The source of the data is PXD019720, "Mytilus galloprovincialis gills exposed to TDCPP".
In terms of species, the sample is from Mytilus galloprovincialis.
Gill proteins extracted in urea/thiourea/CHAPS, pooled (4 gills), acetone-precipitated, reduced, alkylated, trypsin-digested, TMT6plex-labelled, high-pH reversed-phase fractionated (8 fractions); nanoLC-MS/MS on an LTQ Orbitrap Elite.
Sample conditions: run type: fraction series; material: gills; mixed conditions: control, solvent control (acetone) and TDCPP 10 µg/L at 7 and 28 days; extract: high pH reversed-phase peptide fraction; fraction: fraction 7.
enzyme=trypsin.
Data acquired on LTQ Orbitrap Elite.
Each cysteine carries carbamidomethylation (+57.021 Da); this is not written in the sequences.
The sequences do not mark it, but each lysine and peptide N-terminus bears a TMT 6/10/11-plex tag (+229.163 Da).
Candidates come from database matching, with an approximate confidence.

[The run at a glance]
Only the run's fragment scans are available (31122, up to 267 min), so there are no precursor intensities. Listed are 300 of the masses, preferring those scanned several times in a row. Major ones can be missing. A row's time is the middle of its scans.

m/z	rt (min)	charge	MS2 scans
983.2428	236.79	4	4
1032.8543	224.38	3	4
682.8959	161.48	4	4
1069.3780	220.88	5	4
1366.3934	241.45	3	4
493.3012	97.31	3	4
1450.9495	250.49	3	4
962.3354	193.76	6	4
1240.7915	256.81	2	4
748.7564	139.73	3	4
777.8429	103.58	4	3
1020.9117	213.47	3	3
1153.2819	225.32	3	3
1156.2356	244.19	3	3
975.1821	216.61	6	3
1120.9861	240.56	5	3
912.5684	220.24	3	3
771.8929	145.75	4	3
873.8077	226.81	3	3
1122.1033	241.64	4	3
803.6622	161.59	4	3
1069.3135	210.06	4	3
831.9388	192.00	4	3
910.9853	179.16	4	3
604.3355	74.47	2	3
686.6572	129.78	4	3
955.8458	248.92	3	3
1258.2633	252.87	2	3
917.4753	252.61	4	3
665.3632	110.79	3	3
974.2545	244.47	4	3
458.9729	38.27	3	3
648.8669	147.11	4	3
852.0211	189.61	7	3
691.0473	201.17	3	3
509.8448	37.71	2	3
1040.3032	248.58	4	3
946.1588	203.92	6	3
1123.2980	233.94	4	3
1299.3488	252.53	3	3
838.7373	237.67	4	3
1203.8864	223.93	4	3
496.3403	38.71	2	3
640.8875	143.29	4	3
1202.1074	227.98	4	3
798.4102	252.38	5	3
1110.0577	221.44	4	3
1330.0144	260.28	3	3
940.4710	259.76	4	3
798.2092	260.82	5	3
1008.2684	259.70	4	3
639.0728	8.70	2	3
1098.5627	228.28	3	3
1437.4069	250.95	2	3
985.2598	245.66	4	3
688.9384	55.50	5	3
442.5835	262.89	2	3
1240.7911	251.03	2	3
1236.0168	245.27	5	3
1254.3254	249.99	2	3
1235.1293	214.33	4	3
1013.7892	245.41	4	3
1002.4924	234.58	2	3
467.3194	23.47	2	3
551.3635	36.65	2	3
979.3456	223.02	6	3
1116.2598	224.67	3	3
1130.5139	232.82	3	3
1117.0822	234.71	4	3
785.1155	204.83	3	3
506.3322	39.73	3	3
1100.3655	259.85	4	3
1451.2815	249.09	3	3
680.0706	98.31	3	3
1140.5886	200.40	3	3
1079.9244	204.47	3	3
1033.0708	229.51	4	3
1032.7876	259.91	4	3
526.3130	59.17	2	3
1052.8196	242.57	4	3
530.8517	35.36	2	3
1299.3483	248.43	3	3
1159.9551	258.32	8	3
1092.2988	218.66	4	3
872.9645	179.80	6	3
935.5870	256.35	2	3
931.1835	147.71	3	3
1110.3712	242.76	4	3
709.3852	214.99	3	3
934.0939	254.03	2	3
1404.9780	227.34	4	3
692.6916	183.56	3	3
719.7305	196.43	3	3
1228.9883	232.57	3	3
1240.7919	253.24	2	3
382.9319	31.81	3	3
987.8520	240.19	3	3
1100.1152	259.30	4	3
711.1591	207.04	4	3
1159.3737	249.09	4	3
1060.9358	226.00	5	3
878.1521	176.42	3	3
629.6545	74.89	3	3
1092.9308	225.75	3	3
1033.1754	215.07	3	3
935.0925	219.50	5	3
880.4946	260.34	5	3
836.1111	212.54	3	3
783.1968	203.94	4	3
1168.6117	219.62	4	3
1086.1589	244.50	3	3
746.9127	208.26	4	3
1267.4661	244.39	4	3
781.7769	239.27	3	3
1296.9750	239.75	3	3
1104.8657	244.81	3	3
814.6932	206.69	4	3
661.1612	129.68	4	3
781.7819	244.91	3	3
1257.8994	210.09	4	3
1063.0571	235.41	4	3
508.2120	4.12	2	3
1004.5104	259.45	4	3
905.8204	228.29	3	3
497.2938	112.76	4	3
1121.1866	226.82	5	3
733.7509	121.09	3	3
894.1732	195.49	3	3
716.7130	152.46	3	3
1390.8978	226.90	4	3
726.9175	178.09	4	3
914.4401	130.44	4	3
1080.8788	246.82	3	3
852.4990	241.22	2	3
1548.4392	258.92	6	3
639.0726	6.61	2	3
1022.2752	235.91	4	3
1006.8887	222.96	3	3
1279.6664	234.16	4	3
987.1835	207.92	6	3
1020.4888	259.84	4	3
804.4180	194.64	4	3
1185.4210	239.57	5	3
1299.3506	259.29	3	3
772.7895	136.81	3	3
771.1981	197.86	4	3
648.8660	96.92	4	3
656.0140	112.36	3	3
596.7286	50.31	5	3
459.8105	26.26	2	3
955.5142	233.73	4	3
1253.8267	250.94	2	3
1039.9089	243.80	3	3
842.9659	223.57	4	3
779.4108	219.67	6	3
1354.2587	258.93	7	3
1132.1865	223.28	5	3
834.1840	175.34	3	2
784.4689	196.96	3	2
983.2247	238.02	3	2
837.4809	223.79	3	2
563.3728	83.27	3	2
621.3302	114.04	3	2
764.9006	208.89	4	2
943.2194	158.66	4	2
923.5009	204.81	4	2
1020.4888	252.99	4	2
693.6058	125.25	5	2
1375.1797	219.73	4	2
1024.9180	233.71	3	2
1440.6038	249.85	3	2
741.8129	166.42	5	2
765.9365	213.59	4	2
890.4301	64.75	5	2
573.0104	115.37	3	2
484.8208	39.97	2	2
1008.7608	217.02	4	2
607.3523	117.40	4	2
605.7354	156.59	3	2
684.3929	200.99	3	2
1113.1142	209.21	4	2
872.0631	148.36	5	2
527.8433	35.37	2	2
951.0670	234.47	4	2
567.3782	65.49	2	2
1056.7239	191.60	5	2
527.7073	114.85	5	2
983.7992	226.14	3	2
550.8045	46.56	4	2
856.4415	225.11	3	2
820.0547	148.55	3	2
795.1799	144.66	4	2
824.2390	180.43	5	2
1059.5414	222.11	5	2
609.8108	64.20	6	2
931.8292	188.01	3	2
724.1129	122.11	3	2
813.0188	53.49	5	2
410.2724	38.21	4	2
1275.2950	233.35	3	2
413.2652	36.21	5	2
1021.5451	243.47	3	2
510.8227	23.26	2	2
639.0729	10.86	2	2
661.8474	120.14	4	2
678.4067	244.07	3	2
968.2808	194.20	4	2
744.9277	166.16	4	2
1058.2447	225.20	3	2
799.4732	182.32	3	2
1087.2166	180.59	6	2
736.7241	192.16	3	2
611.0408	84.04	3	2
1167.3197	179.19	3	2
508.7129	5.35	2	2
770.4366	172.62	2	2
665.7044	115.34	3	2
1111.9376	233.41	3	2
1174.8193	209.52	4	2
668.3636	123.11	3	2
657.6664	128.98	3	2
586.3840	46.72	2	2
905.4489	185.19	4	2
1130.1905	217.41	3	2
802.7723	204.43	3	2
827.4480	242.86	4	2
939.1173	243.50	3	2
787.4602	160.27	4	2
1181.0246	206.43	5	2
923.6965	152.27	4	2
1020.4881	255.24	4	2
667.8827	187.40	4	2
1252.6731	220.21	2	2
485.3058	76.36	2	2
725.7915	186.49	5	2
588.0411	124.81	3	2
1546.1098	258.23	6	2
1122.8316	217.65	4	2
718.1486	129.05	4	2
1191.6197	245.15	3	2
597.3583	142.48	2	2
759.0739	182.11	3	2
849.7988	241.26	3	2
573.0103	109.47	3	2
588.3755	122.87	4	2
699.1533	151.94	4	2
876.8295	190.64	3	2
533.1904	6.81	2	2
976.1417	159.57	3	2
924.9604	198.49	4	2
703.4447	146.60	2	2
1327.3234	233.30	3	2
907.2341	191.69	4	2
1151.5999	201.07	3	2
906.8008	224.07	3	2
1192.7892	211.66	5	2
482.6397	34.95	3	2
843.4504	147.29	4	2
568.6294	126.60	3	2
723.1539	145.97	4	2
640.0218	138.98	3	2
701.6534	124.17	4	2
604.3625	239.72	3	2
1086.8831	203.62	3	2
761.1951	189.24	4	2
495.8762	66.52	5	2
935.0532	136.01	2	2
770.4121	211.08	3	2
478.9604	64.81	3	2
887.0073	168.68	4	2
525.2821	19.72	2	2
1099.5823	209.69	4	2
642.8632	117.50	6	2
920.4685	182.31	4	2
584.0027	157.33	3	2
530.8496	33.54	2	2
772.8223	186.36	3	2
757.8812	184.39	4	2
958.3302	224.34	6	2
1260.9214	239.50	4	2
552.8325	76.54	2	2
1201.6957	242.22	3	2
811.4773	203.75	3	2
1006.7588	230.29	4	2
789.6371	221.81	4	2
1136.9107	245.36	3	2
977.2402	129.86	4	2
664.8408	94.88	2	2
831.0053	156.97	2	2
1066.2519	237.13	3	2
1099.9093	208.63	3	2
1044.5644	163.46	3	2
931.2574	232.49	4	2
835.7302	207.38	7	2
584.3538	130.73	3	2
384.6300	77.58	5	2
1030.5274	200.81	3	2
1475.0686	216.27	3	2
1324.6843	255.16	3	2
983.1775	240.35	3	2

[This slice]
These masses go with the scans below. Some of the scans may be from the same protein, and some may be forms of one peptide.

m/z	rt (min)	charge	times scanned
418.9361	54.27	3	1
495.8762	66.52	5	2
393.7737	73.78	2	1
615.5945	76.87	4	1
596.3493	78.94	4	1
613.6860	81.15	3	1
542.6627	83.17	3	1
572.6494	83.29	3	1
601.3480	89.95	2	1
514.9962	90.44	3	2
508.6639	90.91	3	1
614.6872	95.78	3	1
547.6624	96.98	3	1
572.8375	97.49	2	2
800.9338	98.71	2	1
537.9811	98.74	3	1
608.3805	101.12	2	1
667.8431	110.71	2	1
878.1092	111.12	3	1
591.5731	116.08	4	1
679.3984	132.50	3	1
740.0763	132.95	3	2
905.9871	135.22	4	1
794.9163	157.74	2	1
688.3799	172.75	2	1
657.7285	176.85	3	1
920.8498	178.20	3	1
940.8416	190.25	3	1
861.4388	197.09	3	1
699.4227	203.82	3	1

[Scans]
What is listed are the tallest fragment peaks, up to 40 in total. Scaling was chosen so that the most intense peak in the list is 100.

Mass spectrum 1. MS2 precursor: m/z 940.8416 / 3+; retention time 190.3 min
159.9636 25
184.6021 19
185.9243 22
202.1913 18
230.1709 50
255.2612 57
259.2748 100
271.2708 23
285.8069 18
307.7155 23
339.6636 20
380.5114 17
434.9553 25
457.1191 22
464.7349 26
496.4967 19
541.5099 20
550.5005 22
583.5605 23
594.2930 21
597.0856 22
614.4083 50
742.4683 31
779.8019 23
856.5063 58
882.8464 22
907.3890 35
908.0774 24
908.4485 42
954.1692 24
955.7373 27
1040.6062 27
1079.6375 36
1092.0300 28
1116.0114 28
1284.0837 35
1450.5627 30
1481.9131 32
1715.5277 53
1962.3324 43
Fragment annotation:
| m/z | ion |
|---|---|
| 230.1709 | intact tag |
| 614.4083 | b4 |
| 742.4683 | b5 |
| 856.5063 | b6 |
| 908.4485 | y6 |
Potential peptides:
1. AITVQNIANEVNFGVLNCSNGK	0.60
2. other	0.40
Source protein: Dynein heavy chain, axonemal (MGAL_10B085544, A0A8B6FT09), if the peptide is right

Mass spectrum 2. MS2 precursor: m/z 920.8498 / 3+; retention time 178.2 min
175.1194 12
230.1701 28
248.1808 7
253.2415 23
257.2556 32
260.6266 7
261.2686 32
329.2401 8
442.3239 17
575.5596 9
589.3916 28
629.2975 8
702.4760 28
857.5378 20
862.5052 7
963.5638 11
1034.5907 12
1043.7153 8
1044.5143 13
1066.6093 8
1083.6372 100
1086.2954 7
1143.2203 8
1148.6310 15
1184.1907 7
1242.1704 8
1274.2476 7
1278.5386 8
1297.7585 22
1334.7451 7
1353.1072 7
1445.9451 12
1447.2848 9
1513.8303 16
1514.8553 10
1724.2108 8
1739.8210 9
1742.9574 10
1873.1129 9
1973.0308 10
Fragment annotation:
| m/z | ion |
|---|---|
| 175.1194 | y1 |
| 230.1701 | intact tag |
| 329.2401 | b1 |
| 442.3239 | b2 |
| 589.3916 | b3 |
| 702.4760 | b4 |
| 857.5378 | y5 |
| 862.5052 | b5 |
| 963.5638 | b6 |
| 1034.5907 | b7 |
| 1066.6093 | y7-17 |
| 1083.6372 | y7 |
| 1148.6310 | b8 |
| 1297.7585 | y9 |
| 1513.8303 | y11 |
Potential peptides:
1. VLFICTANVTDTIPEPLKDR	0.99
Source protein: endopeptidase La (MGAL_10B003575, A0A8B6GU80)

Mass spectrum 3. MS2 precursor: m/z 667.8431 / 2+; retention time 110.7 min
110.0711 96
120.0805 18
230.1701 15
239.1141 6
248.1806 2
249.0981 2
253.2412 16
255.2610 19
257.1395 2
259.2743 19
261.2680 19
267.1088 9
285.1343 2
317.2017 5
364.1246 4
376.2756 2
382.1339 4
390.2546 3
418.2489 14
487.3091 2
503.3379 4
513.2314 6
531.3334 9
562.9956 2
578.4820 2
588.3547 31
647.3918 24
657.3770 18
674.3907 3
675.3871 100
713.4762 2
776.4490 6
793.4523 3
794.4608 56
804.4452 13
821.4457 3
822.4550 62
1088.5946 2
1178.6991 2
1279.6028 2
Fragment annotation:
| m/z | ion |
|---|---|
| 110.0711 | imm. H |
| 120.0805 | imm. F |
| 230.1701 | intact tag |
| 239.1141 | HE-28 internal |
| 249.0981 | HE-18 internal |
| 257.1395 | FH-28 internal |
| 267.1088 | HE internal |
| 285.1343 | FH internal |
| 317.2017 | b1 |
| 364.1246 | HED-18 internal |
| 382.1339 | HED internal |
| 390.2546 | a2 |
| 418.2489 | b2 |
| 503.3379 | a3 |
| 513.2314 | y4 |
| 531.3334 | b3 |
| 588.3547 | b4 |
| 647.3918 | a5 |
| 657.3770 | b5-18 |
| 675.3871 | b5 |
| 794.4608 | a6 |
| 804.4452 | b6-18 |
| 822.4550 | b6 |
Potential peptides:
1. STIGSFHEDL	0.99
Source protein: Outer dense fiber protein 3 (MGAL_10B080979, A0A8B6DGA0)

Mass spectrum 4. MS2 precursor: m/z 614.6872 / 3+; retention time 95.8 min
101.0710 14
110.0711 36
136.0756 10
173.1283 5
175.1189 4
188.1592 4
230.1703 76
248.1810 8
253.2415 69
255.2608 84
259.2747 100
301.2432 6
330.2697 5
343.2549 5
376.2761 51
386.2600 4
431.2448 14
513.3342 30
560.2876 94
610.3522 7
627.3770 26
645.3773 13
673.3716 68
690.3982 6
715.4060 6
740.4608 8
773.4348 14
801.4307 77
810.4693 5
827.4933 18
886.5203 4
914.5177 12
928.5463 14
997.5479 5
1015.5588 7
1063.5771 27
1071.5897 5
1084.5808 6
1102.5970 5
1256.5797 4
Fragment annotation:
| m/z | ion |
|---|---|
| 101.0710 | imm. Q |
| 110.0711 | imm. H |
| 230.1703 | intact tag |
| 376.2761 | y1 |
| 431.2448 | b2 |
| 513.3342 | y2 |
| 560.2876 | b3 |
| 610.3522 | y3-17 |
| 627.3770 | y3 |
| 645.3773 | a4 |
| 673.3716 | b4 |
| 740.4608 | y4 |
| 773.4348 | a5 |
| 801.4307 | b5 |
| 810.4693 | y5-17 |
| 827.4933 | y5 |
| 886.5203 | a6 |
| 914.5177 | b6 |
| 928.5463 | y6 |
| 997.5479 | b7-18 |
| 1015.5588 | b7 |
| 1084.5808 | b8-18 |
| 1102.5970 | b8 |
Potential peptides:
1. SNELQLTSLNHK	0.99
Source protein: Dynein heavy chain, axonemal (MGAL_10B085544, A0A8B6FT09)

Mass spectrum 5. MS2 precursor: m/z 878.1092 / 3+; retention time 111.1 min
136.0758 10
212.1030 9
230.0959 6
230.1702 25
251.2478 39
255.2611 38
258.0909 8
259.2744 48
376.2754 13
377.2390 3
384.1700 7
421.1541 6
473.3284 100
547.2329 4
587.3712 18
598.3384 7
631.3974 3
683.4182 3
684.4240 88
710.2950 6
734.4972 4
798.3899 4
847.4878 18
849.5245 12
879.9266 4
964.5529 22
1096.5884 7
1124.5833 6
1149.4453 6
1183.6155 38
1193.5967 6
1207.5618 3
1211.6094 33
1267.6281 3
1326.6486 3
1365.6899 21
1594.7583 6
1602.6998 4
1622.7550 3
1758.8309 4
Fragment annotation:
| m/z | ion |
|---|---|
| 136.0758 | imm. Y |
| 212.1030 | PN internal |
| 230.0959 | PC-28 internal |
| 230.1702 | intact tag |
| 258.0909 | PC internal |
| 376.2754 | y1 |
| 377.2390 | b1 |
| 421.1541 | PCY internal |
| 473.3284 | y2 |
| 587.3712 | y3 |
| 684.4240 | y4 |
| 734.4972 | b2 |
| 847.4878 | y5 |
| 849.5245 | b3 |
| 964.5529 | b4 |
| 1096.5884 | a5 |
| 1124.5833 | b5 |
| 1183.6155 | a6 |
| 1193.5967 | b6-18 |
| 1211.6094 | b6 |
| 1267.6281 | y8 |
| 1365.6899 | b8 |
Potential peptides:
1. FKDDCSPGPCYYPNPK	0.99
Source protein: Outer dense fiber protein 3 (MGAL_10B080979, A0A8B6DGA0)

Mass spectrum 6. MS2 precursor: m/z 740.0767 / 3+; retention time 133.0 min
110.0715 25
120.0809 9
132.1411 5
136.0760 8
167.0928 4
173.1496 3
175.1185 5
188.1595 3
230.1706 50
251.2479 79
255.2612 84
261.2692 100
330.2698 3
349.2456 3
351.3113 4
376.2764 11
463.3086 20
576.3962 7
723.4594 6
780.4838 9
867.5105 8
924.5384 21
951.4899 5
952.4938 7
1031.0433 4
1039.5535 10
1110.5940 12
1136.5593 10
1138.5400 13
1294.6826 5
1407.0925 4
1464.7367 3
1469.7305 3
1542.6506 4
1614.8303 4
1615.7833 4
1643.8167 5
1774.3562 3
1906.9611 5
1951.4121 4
Fragment annotation:
| m/z | ion |
|---|---|
| 120.0809 | imm. F |
| 230.1706 | intact tag |
| 349.2456 | a1 |
| 376.2764 | y1 |
| 463.3086 | y2 |
| 576.3962 | y3 |
| 723.4594 | y4 |
| 780.4838 | y5 |
| 867.5105 | y6 |
| 924.5384 | y7 |
| 1039.5535 | y8 |
| 1110.5940 | y9 |
| 1294.6826 | b7 |
Potential peptides:
1. FKQMDADGSGFLSK	0.99
Source protein: Sulfhydryl light chain (MGAL_10B031769, A0A8B6CFE5)

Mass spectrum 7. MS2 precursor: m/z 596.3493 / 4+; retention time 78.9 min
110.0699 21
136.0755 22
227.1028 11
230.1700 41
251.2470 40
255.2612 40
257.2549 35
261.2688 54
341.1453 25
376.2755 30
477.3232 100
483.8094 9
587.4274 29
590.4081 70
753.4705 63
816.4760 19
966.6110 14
Fragment annotation:
| m/z | ion |
|---|---|
| 110.0699 | imm. H |
| 136.0755 | imm. Y |
| 227.1028 | PE internal |
| 230.1700 | intact tag |
| 341.1453 | PEN internal |
| 376.2755 | y1 |
| 477.3232 | y2 |
| 483.8094 | b6(2+) |
| 587.4274 | b1 |
| 590.4081 | y3 |
| 753.4705 | y4 |
| 966.6110 | b6 |
Potential peptides:
1. KPGPGAHSPENVYITK	0.90
Source protein: a variant or close relative of Outer dense fiber protein 3 (MGAL_10B080979, A0A8B6DGA0)

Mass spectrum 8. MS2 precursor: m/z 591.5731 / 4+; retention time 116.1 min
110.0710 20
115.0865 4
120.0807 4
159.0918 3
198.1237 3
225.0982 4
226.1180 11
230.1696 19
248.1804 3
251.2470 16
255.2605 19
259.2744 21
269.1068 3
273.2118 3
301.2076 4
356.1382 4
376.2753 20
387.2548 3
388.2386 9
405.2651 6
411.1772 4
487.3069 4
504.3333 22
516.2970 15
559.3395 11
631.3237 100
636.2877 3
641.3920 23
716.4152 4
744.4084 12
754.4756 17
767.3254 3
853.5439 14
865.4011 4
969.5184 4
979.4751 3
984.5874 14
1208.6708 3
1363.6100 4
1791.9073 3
Fragment annotation:
| m/z | ion |
|---|---|
| 110.0710 | imm. H |
| 159.0918 | imm. W |
| 198.1237 | PQ-28 internal |
| 225.0982 | SH internal |
| 226.1180 | PQ internal |
| 230.1696 | intact tag |
| 269.1068 | HM internal |
| 273.2118 | a1 |
| 301.2076 | b1 |
| 356.1382 | SHM internal |
| 376.2753 | y1 |
| 388.2386 | b2 |
| 411.1772 | WSH internal |
| 487.3069 | y2-17 |
| 504.3333 | y2 |
| 516.2970 | b3 |
| 631.3237 | b4 |
| 636.2877 | PQWSH internal |
| 641.3920 | y3 |
| 716.4152 | a5 |
| 744.4084 | b5 |
| 754.4756 | y4 |
| 767.3254 | PQWSHM internal |
| 853.5439 | y5 |
| 969.5184 | b7 |
| 984.5874 | y6 |
| 1208.6708 | y8 |
Potential peptides:
1. ASQDIPQWSHMVLHQK	0.99
Source protein: Dynein heavy chain, axonemal (MGAL_10B085544, A0A8B6FT09)

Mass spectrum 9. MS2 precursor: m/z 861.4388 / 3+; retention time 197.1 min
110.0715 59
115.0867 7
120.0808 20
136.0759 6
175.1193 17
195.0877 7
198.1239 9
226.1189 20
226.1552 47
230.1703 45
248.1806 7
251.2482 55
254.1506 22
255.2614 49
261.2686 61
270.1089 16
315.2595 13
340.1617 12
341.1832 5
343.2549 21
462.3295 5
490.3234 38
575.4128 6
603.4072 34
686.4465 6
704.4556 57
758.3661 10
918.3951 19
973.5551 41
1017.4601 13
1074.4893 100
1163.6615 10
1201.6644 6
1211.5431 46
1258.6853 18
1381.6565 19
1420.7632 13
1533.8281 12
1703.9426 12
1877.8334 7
Fragment annotation:
| m/z | ion |
|---|---|
| 110.0715 | imm. H |
| 120.0808 | imm. F |
| 136.0759 | imm. Y |
| 175.1193 | y1 |
| 195.0877 | HG internal |
| 230.1703 | intact tag |
| 270.1089 | PGD internal |
| 315.2595 | a1 |
| 343.2549 | b1 |
| 462.3295 | a2 |
| 490.3234 | b2 |
| 575.4128 | a3 |
| 603.4072 | b3 |
| 686.4465 | b4-18 |
| 704.4556 | b4 |
| 758.3661 | y5 |
| 918.3951 | y6 |
| 973.5551 | b7 |
| 1017.4601 | y7 |
| 1074.4893 | y8 |
| 1201.6644 | b9 |
| 1211.5431 | y9 |
| 1258.6853 | b10 |
| 1381.6565 | y11 |
Potential peptides:
1. LFITPGDVEGLHGVCCYFLR	0.99
Source protein: Dynein heavy chain, axonemal (MGAL_10B085544, A0A8B6FT09)

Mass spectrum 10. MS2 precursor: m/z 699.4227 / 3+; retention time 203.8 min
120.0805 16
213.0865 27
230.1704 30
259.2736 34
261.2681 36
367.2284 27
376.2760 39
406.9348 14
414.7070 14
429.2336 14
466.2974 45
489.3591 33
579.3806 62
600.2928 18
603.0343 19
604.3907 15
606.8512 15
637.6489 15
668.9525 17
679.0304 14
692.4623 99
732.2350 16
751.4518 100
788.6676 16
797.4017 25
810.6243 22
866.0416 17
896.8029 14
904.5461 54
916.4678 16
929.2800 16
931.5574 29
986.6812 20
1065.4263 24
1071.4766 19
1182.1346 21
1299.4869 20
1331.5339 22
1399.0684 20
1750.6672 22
Fragment annotation:
| m/z | ion |
|---|---|
| 120.0805 | imm. F |
| 213.0865 | PD internal |
| 230.1704 | intact tag |
| 367.2284 | b1 |
| 376.2760 | y1 |
| 466.2974 | b2 |
| 489.3591 | y2 |
| 579.3806 | b3 |
| 604.3907 | y3 |
| 692.4623 | b4 |
| 751.4518 | y4 |
| 904.5461 | b6 |
Potential peptides:
1. HVLLPDLNTLFDLK	0.99
Source protein: Protein phosphatase 1E (MGAL_10B065590, A0A8B6EZA3)

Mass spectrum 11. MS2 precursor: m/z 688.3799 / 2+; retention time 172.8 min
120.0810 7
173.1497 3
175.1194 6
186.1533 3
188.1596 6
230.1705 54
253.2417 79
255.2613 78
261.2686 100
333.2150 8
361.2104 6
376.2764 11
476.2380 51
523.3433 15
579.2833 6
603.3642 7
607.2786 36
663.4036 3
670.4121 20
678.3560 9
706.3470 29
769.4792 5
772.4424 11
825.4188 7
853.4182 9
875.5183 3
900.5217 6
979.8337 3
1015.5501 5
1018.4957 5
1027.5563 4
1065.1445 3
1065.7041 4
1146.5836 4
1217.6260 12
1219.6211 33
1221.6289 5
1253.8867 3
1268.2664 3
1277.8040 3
Fragment annotation:
| m/z | ion |
|---|---|
| 120.0810 | imm. F |
| 230.1705 | intact tag |
| 333.2150 | a1 |
| 361.2104 | b1 |
| 376.2764 | y1 |
| 476.2380 | b2 |
| 523.3433 | y2 |
| 579.2833 | a3 |
| 607.2786 | b3 |
| 670.4121 | y3 |
| 678.3560 | a4 |
| 706.3470 | b4 |
| 769.4792 | y4 |
| 825.4188 | a5 |
| 853.4182 | b5 |
| 900.5217 | y5 |
| 1015.5501 | y6 |
Potential peptides:
1. MDMVFFK	0.99
Source protein: Dynein heavy chain, axonemal (MGAL_10B085544, A0A8B6FT09)

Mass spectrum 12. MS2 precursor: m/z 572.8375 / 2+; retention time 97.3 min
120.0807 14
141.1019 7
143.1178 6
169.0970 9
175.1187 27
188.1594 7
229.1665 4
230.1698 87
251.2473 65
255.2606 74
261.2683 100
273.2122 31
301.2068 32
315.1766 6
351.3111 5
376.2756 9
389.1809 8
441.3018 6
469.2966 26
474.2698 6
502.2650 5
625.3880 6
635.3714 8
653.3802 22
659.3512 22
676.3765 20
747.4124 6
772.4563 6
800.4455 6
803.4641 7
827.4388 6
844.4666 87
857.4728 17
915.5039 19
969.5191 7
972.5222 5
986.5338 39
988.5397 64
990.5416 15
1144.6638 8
Fragment annotation:
| m/z | ion |
|---|---|
| 120.0807 | imm. F |
| 175.1187 | y1 |
| 230.1698 | intact tag |
| 273.2122 | a1 |
| 301.2068 | b1 |
| 389.1809 | PSFG internal |
| 441.3018 | a3 |
| 469.2966 | b3 |
| 502.2650 | PSFGI internal |
| 625.3880 | a5 |
| 635.3714 | b5-18 |
| 653.3802 | b5 |
| 659.3512 | y6-17 |
| 676.3765 | y6 |
| 747.4124 | y7 |
| 772.4563 | a6 |
| 800.4455 | b6 |
| 827.4388 | y8-17 |
| 844.4666 | y8 |
| 857.4728 | b7 |
| 1144.6638 | p |
Potential peptides:
1. APAPSFGIR	0.99
Source protein: a variant or close relative of Outer dense fiber protein 3 (MGAL_10B080979, A0A8B6DGA0)

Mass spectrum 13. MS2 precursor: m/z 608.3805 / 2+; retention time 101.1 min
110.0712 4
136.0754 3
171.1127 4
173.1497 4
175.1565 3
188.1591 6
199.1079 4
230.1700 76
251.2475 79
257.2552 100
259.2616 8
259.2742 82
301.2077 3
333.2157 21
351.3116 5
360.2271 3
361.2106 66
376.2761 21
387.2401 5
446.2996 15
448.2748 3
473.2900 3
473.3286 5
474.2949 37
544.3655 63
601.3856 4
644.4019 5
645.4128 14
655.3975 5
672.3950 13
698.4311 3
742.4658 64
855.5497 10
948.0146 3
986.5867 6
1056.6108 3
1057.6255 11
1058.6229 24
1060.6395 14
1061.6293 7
Fragment annotation:
| m/z | ion |
|---|---|
| 171.1127 | PT-28 internal |
| 199.1079 | PT internal |
| 230.1700 | intact tag |
| 333.2157 | a1 |
| 361.2106 | b1 |
| 376.2761 | y1 |
| 446.2996 | a2 |
| 474.2949 | b2 |
| 544.3655 | y3 |
| 644.4019 | a4 |
| 645.4128 | y4 |
| 672.3950 | b4 |
| 742.4658 | y5 |
| 855.5497 | y6 |
Potential peptides:
1. MLPTPAK	0.99
Source protein: Dynein heavy chain, axonemal (MGAL_10B085544, A0A8B6FT09)

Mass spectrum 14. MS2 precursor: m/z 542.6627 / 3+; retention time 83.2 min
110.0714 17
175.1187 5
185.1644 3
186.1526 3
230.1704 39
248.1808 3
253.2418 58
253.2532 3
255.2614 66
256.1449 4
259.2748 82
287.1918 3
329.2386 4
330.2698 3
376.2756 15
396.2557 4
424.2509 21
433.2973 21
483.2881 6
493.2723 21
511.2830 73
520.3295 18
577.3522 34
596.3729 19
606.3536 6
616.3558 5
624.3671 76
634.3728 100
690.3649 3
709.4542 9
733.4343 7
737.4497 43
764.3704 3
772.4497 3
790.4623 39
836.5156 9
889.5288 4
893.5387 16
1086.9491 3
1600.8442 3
Fragment annotation:
| m/z | ion |
|---|---|
| 110.0714 | imm. H |
| 230.1704 | intact tag |
| 256.1449 | b3(2+) |
| 287.1918 | b1 |
| 376.2756 | y1 |
| 396.2557 | a2 |
| 424.2509 | b2 |
| 433.2973 | y2 |
| 483.2881 | a3 |
| 493.2723 | b3-18 |
| 511.2830 | b3 |
| 520.3295 | y3 |
| 577.3522 | y4 |
| 596.3729 | a4 |
| 606.3536 | b4-18 |
| 616.3558 | y5-18 |
| 624.3671 | b4 |
| 634.3728 | y5 |
| 709.4542 | a5 |
| 733.4343 | y6 |
| 737.4497 | b5 |
| 772.4497 | y7-18 |
| 790.4623 | y7 |
| 836.5156 | b6 |
| 889.5288 | y8 |
| 893.5387 | b7 |
Potential peptides:
1. GHSLLVGVGGSGK	0.99
Source protein: Dynein heavy chain, axonemal (MGAL_10B085544, A0A8B6FT09)

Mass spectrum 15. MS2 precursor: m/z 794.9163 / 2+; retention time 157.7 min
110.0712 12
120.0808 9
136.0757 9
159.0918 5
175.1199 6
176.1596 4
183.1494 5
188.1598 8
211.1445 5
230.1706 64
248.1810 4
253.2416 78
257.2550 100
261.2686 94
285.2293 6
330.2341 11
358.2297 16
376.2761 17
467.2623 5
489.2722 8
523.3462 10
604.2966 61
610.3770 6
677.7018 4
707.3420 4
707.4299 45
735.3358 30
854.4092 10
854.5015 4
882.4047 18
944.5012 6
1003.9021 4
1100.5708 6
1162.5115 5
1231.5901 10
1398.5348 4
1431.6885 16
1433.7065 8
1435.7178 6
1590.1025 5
Fragment annotation:
| m/z | ion |
|---|---|
| 120.0808 | imm. F |
| 230.1706 | intact tag |
| 330.2341 | a1 |
| 358.2297 | b1 |
| 376.2761 | y1 |
| 489.2722 | b2 |
| 523.3462 | y2 |
| 604.2966 | b3 |
| 610.3770 | y3 |
| 707.3420 | a4 |
| 707.4299 | y4 |
| 735.3358 | b4 |
| 854.4092 | a5 |
| 854.5015 | y5 |
| 882.4047 | b5 |
| 1100.5708 | y7 |
| 1231.5901 | y8 |
Potential peptides:
1. QMDMFPSFK	0.99
Source protein: SHSP domain-containing protein (MGAL_10B047639, A0A8B6BF70)

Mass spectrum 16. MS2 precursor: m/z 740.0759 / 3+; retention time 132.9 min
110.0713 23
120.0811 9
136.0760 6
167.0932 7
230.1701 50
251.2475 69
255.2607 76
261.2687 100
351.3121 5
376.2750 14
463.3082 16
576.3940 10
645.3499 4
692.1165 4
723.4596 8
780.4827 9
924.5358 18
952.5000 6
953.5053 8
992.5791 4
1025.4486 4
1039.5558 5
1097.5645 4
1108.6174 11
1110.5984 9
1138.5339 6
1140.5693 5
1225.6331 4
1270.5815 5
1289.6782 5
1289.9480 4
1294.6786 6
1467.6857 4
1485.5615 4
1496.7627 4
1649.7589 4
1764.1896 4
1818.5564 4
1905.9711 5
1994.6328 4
Same precursor as scan 6 and at about the same time. Recurring here: that scan's y1, y2, y3, y4, y5, y7, y8 and y9.
Fragment annotation:
| m/z | ion |
|---|---|
| 120.0811 | imm. F |
| 230.1701 | intact tag |
| 376.2750 | y1 |
| 463.3082 | y2 |
| 576.3940 | y3 |
| 723.4596 | y4 |
| 780.4827 | y5 |
| 924.5358 | y7 |
| 1039.5558 | y8 |
| 1108.6174 | b5 |
| 1110.5984 | y9 |
| 1225.6331 | y10 |
| 1294.6786 | b7 |
| 1467.6857 | y12-17 |
Potential peptides:
1. FKQMDADGSGFLSK	0.99
Source protein: Sulfhydryl light chain (MGAL_10B031769, A0A8B6CFE5)

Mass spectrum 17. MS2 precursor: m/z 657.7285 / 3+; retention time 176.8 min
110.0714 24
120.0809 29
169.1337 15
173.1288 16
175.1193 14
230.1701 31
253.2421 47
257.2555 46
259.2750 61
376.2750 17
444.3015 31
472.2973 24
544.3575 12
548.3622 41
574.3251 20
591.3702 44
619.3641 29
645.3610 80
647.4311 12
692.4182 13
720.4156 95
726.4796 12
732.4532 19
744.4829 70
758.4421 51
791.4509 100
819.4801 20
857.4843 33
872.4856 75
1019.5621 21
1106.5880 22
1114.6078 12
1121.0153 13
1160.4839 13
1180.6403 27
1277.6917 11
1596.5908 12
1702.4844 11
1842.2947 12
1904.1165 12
Fragment annotation:
| m/z | ion |
|---|---|
| 230.1701 | intact tag |
| 376.2750 | y1 |
| 548.3622 | y3 |
| 574.3251 | b3 |
| 645.3610 | b4 |
| 647.4311 | y4 |
| 726.4796 | y5-18 |
| 744.4829 | y5 |
| 758.4421 | b5 |
| 872.4856 | b6 |
| 1114.6078 | b8 |
Potential peptides:
1. CLAALNLEIPVTAK	0.99
Source protein: Dynein heavy chain, axonemal (MGAL_10B085544, A0A8B6FT09)

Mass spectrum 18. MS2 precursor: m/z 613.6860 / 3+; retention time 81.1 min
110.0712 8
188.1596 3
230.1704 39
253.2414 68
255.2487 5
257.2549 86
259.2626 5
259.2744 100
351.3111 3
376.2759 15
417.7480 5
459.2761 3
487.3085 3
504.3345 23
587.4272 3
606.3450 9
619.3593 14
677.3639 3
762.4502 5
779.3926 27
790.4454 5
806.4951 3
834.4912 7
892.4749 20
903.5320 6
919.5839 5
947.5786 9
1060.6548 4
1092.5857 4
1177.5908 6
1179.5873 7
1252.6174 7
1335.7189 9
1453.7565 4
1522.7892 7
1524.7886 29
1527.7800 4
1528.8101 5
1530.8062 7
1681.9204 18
Fragment annotation:
| m/z | ion |
|---|---|
| 230.1704 | intact tag |
| 376.2759 | y1 |
| 417.7480 | b3(2+) |
| 487.3085 | y2-17 |
| 504.3345 | y2 |
| 587.4272 | b1 |
| 619.3593 | y3 |
| 779.3926 | y4 |
| 806.4951 | a3 |
| 834.4912 | b3 |
| 892.4749 | y5 |
| 919.5839 | a4 |
| 947.5786 | b4 |
| 1060.6548 | b5 |
| 1092.5857 | y7 |
| 1252.6174 | y8 |
| 1335.7189 | b7 |
Potential peptides:
1. KCSILCDQK	0.99
Source protein: Transmembrane 9 superfamily member (MGAL_10B019171, A0A8B6BSY8)

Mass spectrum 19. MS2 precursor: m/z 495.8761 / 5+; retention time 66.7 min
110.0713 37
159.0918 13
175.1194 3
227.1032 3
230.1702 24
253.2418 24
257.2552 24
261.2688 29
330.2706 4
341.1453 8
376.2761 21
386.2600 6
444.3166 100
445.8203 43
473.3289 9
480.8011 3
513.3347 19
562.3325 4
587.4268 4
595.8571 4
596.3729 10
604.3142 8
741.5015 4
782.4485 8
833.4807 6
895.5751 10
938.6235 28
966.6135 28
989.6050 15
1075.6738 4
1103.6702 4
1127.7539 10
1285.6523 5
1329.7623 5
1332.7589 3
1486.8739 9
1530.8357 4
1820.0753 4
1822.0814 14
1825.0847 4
Fragment annotation:
| m/z | ion |
|---|---|
| 110.0713 | imm. H |
| 159.0918 | imm. W |
| 230.1702 | intact tag |
| 341.1453 | PEN internal |
| 376.2761 | y1 |
| 513.3347 | y2 |
| 587.4268 | b1 |
| 595.8571 | b8(2+) |
| 596.3729 | y3-64 |
| 741.5015 | b3 |
| 782.4485 | y4-64 |
| 895.5751 | b5 |
| 938.6235 | a6 |
| 966.6135 | b6 |
| 1075.6738 | a7 |
| 1103.6702 | b7 |
| 1285.6523 | y8 |
| 1530.8357 | b11 |
Potential peptides:
1. KPGPGAHSPENVWM[+15.9949]HK	0.98
Source protein: Outer dense fiber protein 3 (MGAL_10B080979, A0A8B6DGA0)

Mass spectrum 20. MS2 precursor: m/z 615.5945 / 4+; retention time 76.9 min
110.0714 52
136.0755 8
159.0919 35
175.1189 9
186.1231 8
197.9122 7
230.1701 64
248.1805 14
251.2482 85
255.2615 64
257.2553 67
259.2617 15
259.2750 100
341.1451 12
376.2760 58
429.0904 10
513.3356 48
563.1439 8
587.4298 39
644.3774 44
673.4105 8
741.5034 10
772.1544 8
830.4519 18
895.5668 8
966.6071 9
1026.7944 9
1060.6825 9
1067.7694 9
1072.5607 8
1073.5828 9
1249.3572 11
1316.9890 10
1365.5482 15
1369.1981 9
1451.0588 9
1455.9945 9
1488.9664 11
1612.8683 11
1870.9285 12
Compared with scan 19, the neutral mass is about 16.00 Da lighter. Recurring here: that scan's b1, b3, b5, b6, y1 and y2.
Fragment annotation:
| m/z | ion |
|---|---|
| 110.0714 | imm. H |
| 159.0919 | imm. W |
| 230.1701 | intact tag |
| 341.1451 | PEN internal |
| 376.2760 | y1 |
| 513.3356 | y2 |
| 587.4298 | b1 |
| 644.3774 | y3 |
| 741.5034 | b3 |
| 830.4519 | y4 |
| 895.5668 | b5 |
| 966.6071 | b6 |
| 1612.8683 | b12-17 |
Potential peptides:
1. KPGPGAHSPENVWMHK	0.99
Source protein: Outer dense fiber protein 3 (MGAL_10B080979, A0A8B6DGA0)

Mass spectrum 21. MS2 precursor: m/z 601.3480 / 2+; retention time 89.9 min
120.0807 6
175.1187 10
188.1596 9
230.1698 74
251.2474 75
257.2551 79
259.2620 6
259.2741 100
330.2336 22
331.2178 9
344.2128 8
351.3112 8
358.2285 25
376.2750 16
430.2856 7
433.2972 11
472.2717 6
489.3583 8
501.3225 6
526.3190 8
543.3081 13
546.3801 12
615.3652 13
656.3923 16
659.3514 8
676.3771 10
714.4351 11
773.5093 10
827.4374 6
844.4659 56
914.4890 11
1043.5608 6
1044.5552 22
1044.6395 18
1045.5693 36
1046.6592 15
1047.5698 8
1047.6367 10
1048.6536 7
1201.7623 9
Fragment annotation:
| m/z | ion |
|---|---|
| 120.0807 | imm. F |
| 175.1187 | y1 |
| 230.1698 | intact tag |
| 330.2336 | a1 |
| 358.2285 | b1 |
| 526.3190 | b3 |
| 659.3514 | y6-17 |
| 676.3771 | y6 |
| 827.4374 | y8-17 |
| 844.4659 | y8 |
| 914.4890 | b7 |
Potential peptides:
1. QPAPSFGIR	0.98
Source protein: Outer dense fiber protein 3 (MGAL_10B080979, A0A8B6DGA0)
Another precursor seems to contribute: TVANVIK (2+), giving y1 376.2750, b2 430.2856, y2 489.3583, b3 501.3225, b4 615.3652, b5 714.4351, y5 773.5093

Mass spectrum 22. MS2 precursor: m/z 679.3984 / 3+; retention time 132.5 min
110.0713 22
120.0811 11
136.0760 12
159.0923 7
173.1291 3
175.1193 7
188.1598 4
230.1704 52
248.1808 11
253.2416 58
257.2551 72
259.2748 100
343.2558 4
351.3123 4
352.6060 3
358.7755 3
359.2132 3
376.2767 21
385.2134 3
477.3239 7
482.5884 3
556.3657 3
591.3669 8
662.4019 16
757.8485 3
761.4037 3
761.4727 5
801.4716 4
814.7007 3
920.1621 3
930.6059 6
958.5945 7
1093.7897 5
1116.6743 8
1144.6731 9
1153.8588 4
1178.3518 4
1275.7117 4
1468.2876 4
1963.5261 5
Fragment annotation:
| m/z | ion |
|---|---|
| 159.0923 | imm. W |
| 230.1704 | intact tag |
| 376.2767 | y1 |
| 477.3239 | y2 |
| 591.3669 | y3 |
| 662.4019 | y4 |
| 761.4727 | y5 |
| 930.6059 | a4 |
| 958.5945 | b4 |
| 1116.6743 | a5 |
| 1144.6731 | b5 |
| 1275.7117 | b6 |
Potential peptides:
1. KLEEWMVANTK	0.95
Source protein: Dynein heavy chain, axonemal (MGAL_10B085544, A0A8B6FT09)

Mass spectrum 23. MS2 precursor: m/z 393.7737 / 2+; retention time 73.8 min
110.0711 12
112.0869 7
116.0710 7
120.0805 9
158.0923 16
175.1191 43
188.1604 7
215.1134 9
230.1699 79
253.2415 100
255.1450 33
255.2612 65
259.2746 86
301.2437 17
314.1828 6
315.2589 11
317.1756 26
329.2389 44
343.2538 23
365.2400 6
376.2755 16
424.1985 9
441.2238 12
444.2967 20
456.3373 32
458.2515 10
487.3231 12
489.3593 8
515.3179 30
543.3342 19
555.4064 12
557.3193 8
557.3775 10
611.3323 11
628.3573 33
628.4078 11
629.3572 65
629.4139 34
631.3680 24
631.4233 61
Fragment annotation: no ion series assigned
Potential peptides: no confident match

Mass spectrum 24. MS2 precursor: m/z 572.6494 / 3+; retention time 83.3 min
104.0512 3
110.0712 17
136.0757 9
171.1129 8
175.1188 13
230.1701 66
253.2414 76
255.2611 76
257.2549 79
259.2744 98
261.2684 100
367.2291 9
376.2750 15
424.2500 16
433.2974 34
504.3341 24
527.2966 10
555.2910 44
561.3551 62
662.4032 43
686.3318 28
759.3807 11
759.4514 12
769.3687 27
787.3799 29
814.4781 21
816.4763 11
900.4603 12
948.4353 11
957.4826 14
Fragment annotation:
| m/z | ion |
|---|---|
| 104.0512 | imm. M |
| 110.0712 | imm. H |
| 171.1129 | LG internal |
| 230.1701 | intact tag |
| 367.2291 | b1 |
| 376.2750 | y1 |
| 424.2500 | b2 |
| 433.2974 | y2 |
| 504.3341 | y3 |
| 527.2966 | a3 |
| 555.2910 | b3 |
| 561.3551 | y4 |
| 662.4032 | y5 |
| 686.3318 | b4 |
| 759.3807 | a5 |
| 759.4514 | y6 |
| 769.3687 | b5-18 |
| 787.3799 | b5 |
| 816.4763 | y7 |
| 900.4603 | b6 |
| 957.4826 | b7 |
Potential peptides:
1. HGMMTLGPTGAGK	0.99
Source protein: Dynein heavy chain, axonemal (MGAL_10B085544, A0A8B6FT09)

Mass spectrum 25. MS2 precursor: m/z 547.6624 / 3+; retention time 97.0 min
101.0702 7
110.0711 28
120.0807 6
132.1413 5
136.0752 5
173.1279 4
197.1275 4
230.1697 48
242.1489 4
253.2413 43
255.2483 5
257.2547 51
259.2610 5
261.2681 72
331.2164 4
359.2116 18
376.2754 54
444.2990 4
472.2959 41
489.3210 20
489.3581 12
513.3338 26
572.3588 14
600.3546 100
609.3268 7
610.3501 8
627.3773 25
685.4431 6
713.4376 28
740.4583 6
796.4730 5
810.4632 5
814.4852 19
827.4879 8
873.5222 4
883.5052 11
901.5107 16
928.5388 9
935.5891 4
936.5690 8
Fragment annotation:
| m/z | ion |
|---|---|
| 101.0702 | imm. Q |
| 110.0711 | imm. H |
| 230.1697 | intact tag |
| 242.1489 | LQ internal |
| 331.2164 | a1 |
| 359.2116 | b1 |
| 376.2754 | y1 |
| 444.2990 | a2 |
| 472.2959 | b2 |
| 513.3338 | y2 |
| 572.3588 | a3 |
| 600.3546 | b3 |
| 610.3501 | y3-17 |
| 627.3773 | y3 |
| 685.4431 | a4 |
| 713.4376 | b4 |
| 740.4583 | y4 |
| 796.4730 | b5-18 |
| 810.4632 | y5-17 |
| 814.4852 | b5 |
| 827.4879 | y5 |
| 873.5222 | a6 |
| 883.5052 | b6-18 |
| 901.5107 | b6 |
| 928.5388 | y6 |
Potential peptides:
1. ELQITSLNHK	0.50
2. ELQLTSLNHK	0.50
These differ only by I and L, which have the same mass.
Source protein: Dynein heavy chain, axonemal (MGAL_10B085544, A0A8B6FT09)

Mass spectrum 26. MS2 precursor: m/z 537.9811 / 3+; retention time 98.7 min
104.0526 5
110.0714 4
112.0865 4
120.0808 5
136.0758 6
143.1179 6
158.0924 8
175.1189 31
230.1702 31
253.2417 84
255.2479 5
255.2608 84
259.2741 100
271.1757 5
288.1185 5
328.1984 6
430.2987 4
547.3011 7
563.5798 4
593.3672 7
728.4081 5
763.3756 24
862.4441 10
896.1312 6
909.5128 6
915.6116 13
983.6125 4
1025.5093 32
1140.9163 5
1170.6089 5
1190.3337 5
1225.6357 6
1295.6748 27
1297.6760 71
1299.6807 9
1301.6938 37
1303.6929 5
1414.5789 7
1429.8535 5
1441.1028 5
Fragment annotation:
| m/z | ion |
|---|---|
| 104.0526 | imm. M |
| 112.0865 | imm. R-17 |
| 136.0758 | imm. Y |
| 158.0924 | y1-17 |
| 175.1189 | y1 |
| 230.1702 | intact tag |
| 271.1757 | y2-17 |
| 328.1984 | y3-17 |
| 547.3011 | y5 |
| 763.3756 | y7 |
| 862.4441 | y8 |
| 1025.5093 | y9 |
Potential peptides:
1. KYVSEAMGLR	0.99
Source protein: Dynein heavy chain, axonemal (MGAL_10B085544, A0A8B6FT09)

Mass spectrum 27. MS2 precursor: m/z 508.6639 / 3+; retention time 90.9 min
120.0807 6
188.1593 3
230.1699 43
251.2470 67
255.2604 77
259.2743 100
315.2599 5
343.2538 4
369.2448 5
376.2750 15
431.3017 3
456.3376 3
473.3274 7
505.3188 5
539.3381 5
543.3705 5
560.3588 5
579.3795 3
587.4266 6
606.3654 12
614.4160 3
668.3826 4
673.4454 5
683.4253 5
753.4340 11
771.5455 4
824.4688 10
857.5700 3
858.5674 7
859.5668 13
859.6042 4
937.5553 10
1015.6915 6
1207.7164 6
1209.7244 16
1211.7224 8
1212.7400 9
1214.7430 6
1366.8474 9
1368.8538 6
Fragment annotation:
| m/z | ion |
|---|---|
| 120.0807 | imm. F |
| 230.1699 | intact tag |
| 376.2750 | y1 |
| 505.3188 | y2 |
| 587.4266 | b1 |
| 606.3654 | y3 |
| 753.4340 | y4 |
| 771.5455 | b3 |
| 824.4688 | y5 |
| 937.5553 | y6 |
Potential peptides:
1. KLAFTEK	0.99
Source protein: Sulfhydryl light chain (MGAL_10B031769, A0A8B6CFE5)

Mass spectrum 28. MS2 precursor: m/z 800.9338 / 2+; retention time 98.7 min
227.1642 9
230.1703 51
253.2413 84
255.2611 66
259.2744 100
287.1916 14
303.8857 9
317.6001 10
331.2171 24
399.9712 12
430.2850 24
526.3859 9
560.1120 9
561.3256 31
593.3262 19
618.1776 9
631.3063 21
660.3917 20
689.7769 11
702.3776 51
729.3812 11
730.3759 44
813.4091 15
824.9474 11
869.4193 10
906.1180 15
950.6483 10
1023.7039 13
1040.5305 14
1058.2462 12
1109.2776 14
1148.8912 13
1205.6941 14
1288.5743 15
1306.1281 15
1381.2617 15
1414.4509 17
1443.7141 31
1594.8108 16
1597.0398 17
Fragment annotation:
| m/z | ion |
|---|---|
| 230.1703 | intact tag |
| 331.2171 | b1 |
| 430.2850 | b2 |
| 561.3256 | b3 |
| 593.3262 | y3 |
| 660.3917 | b4 |
| 813.4091 | y5 |
| 1040.5305 | y7 |
Potential peptides:
1. TVMVQGYCGK	0.80
2. other	0.20
Source protein: Dynein heavy chain, axonemal (MGAL_10B085544, A0A8B6FT09), if the peptide is right

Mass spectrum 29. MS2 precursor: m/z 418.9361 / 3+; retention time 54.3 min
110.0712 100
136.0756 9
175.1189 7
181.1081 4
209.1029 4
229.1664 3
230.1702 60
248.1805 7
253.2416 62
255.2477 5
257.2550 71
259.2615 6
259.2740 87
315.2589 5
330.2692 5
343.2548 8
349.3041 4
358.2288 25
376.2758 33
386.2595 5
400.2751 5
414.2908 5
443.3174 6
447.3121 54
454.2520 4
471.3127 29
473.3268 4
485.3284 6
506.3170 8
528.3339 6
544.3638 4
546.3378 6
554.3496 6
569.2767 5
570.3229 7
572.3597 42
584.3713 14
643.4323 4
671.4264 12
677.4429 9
Fragment annotation:
| m/z | ion |
|---|---|
| 110.0712 | imm. H |
| 181.1081 | HA-28 internal |
| 209.1029 | HA internal |
| 230.1702 | intact tag |
| 358.2288 | b1 |
| 376.2758 | y1 |
| 443.3174 | a2 |
| 447.3121 | y2 |
| 471.3127 | b2 |
| 544.3638 | a3 |
| 554.3496 | b3-18 |
| 572.3597 | b3 |
| 584.3713 | y3 |
| 643.4323 | a4 |
| 671.4264 | b4 |
Potential peptides:
1. QLTVHAK	0.90
Source protein: SHSP domain-containing protein (MGAL_10B047639, A0A8B6BF70)

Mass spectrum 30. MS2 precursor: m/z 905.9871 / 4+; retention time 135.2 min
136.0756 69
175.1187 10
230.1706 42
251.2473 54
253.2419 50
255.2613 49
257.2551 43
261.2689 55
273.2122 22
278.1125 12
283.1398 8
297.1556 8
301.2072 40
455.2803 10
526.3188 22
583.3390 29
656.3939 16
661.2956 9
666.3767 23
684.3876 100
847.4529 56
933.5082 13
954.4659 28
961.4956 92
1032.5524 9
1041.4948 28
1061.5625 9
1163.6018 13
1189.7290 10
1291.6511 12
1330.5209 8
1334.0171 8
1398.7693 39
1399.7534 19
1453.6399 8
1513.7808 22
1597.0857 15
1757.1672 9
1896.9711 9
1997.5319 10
Fragment annotation:
| m/z | ion |
|---|---|
| 136.0756 | imm. Y |
| 175.1187 | y1 |
| 230.1706 | intact tag |
| 273.2122 | a1 |
| 278.1125 | YN internal |
| 283.1398 | PGAG internal |
| 301.2072 | b1 |
| 455.2803 | b3 |
| 526.3188 | b4 |
| 583.3390 | b5 |
| 656.3939 | a6 |
| 666.3767 | b6-18 |
| 684.3876 | b6 |
| 847.4529 | b7 |
| 954.4659 | y8 |
| 961.4956 | b8 |
| 1032.5524 | y23(3+) |
| 1041.4948 | y9 |
| 1398.7693 | y10 |
| 1513.7808 | y11 |
Potential peptides:
1. APGAGTYNVTEPSIYKDKSPLYSMTSR	0.90
Source protein: Outer dense fiber protein 3 (MGAL_10B080979, A0A8B6DGA0)

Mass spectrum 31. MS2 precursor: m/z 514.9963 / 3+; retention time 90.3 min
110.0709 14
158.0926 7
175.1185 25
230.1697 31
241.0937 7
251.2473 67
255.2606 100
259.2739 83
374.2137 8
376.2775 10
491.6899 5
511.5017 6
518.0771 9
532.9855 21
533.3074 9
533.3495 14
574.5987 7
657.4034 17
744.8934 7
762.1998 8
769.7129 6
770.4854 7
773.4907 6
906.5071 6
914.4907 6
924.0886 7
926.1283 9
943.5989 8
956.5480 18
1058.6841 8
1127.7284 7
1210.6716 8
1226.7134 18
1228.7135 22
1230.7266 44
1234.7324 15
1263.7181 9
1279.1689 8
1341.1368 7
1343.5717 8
Fragment annotation:
| m/z | ion |
|---|---|
| 158.0926 | y1-17 |
| 175.1185 | y1 |
| 230.1697 | intact tag |
| 374.2137 | y3 |
| 657.4034 | y6 |
| 770.4854 | y7 |
| 773.4907 | b3 |
| 943.5989 | b5 |
| 956.5480 | y9 |
Potential peptides:
1. KGEIGILAQR	0.90
Source protein: Dynein heavy chain, axonemal (MGAL_10B085544, A0A8B6FT09)

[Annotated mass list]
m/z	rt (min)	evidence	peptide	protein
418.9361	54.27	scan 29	QLTVHAK	SHSP domain-containing protein (A0A8B6BF70)
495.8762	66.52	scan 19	KPGPGAHSPENVWM[+15.9949]HK	Outer dense fiber protein 3 (A0A8B6DGA0)
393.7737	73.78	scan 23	no label	-
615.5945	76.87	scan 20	KPGPGAHSPENVWMHK	Outer dense fiber protein 3 (A0A8B6DGA0)
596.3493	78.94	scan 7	KPGPGAHSPENVYITK	a variant or close relative of Outer dense fiber protein 3 (A0A8B6DGA0)
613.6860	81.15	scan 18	KCSILCDQK	Transmembrane 9 superfamily member (A0A8B6BSY8)
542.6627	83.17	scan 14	GHSLLVGVGGSGK	Dynein heavy chain, axonemal (A0A8B6FT09)
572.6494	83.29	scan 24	HGMMTLGPTGAGK	Dynein heavy chain, axonemal (A0A8B6FT09)
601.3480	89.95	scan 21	QPAPSFGIR	Outer dense fiber protein 3 (A0A8B6DGA0)
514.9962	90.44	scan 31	KGEIGILAQR	Dynein heavy chain, axonemal (A0A8B6FT09)
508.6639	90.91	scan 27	KLAFTEK	Sulfhydryl light chain (A0A8B6CFE5)
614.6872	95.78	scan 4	SNELQLTSLNHK	Dynein heavy chain, axonemal (A0A8B6FT09)
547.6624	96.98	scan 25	ELQITSLNHK (I or L uncertain)	Dynein heavy chain, axonemal (A0A8B6FT09)
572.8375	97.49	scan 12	APAPSFGIR	a variant or close relative of Outer dense fiber protein 3 (A0A8B6DGA0)
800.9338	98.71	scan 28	TVMVQGYCGK (uncertain)	Dynein heavy chain, axonemal (A0A8B6FT09), if the peptide is right
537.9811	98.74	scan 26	KYVSEAMGLR	Dynein heavy chain, axonemal (A0A8B6FT09)
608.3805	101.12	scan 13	MLPTPAK	Dynein heavy chain, axonemal (A0A8B6FT09)
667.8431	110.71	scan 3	STIGSFHEDL	Outer dense fiber protein 3 (A0A8B6DGA0)
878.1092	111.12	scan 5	FKDDCSPGPCYYPNPK	Outer dense fiber protein 3 (A0A8B6DGA0)
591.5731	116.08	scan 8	ASQDIPQWSHMVLHQK	Dynein heavy chain, axonemal (A0A8B6FT09)
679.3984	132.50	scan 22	KLEEWMVANTK	Dynein heavy chain, axonemal (A0A8B6FT09)
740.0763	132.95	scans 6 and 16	FKQMDADGSGFLSK	Sulfhydryl light chain (A0A8B6CFE5)
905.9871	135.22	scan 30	APGAGTYNVTEPSIYKDKSPLYSMTSR	Outer dense fiber protein 3 (A0A8B6DGA0)
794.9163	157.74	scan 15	QMDMFPSFK	SHSP domain-containing protein (A0A8B6BF70)
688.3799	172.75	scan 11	MDMVFFK	Dynein heavy chain, axonemal (A0A8B6FT09)
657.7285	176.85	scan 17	CLAALNLEIPVTAK	Dynein heavy chain, axonemal (A0A8B6FT09)
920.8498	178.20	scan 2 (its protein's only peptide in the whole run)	VLFICTANVTDTIPEPLKDR	endopeptidase La (A0A8B6GU80) (rests on one peptide)
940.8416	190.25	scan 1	AITVQNIANEVNFGVLNCSNGK (uncertain)	Dynein heavy chain, axonemal (A0A8B6FT09), if the peptide is right
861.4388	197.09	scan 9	LFITPGDVEGLHGVCCYFLR	Dynein heavy chain, axonemal (A0A8B6FT09)
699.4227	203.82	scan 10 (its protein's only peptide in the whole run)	HVLLPDLNTLFDLK	Protein phosphatase 1E (A0A8B6EZA3) (rests on one peptide)

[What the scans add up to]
- Scans 3, 5, 7, 12, 19, 20, 21 and 30: 7 peptides of Outer dense fiber protein 3 (MGAL_10B080979, A0A8B6DGA0) or of its close relatives.
- Scans 4, 8, 9, 11, 13, 14, 17, 22, 24, 25, 26 and 31: 12 peptides of Dynein heavy chain, axonemal (MGAL_10B085544, A0A8B6FT09). These scans cover residues 174-193, 782-795, 1069-1084, 2269-2281, 2516-2526, 2791-2797, 2935-2941, 2959-2971, 3202-3211, 3629-3640 and 4023-4032 of its 4635 residues. Scans 1 and 28 may belong here too.
- Scans 6, 16 and 27: 2 peptides of Sulfhydryl light chain (MGAL_10B031769, A0A8B6CFE5). These scans cover residues 76-96 of its 139 residues.
- Scans 15 and 29: 2 peptides of SHSP domain-containing protein (MGAL_10B047639, A0A8B6BF70). These scans cover residues 28-36 and 111-117 of its 181 residues.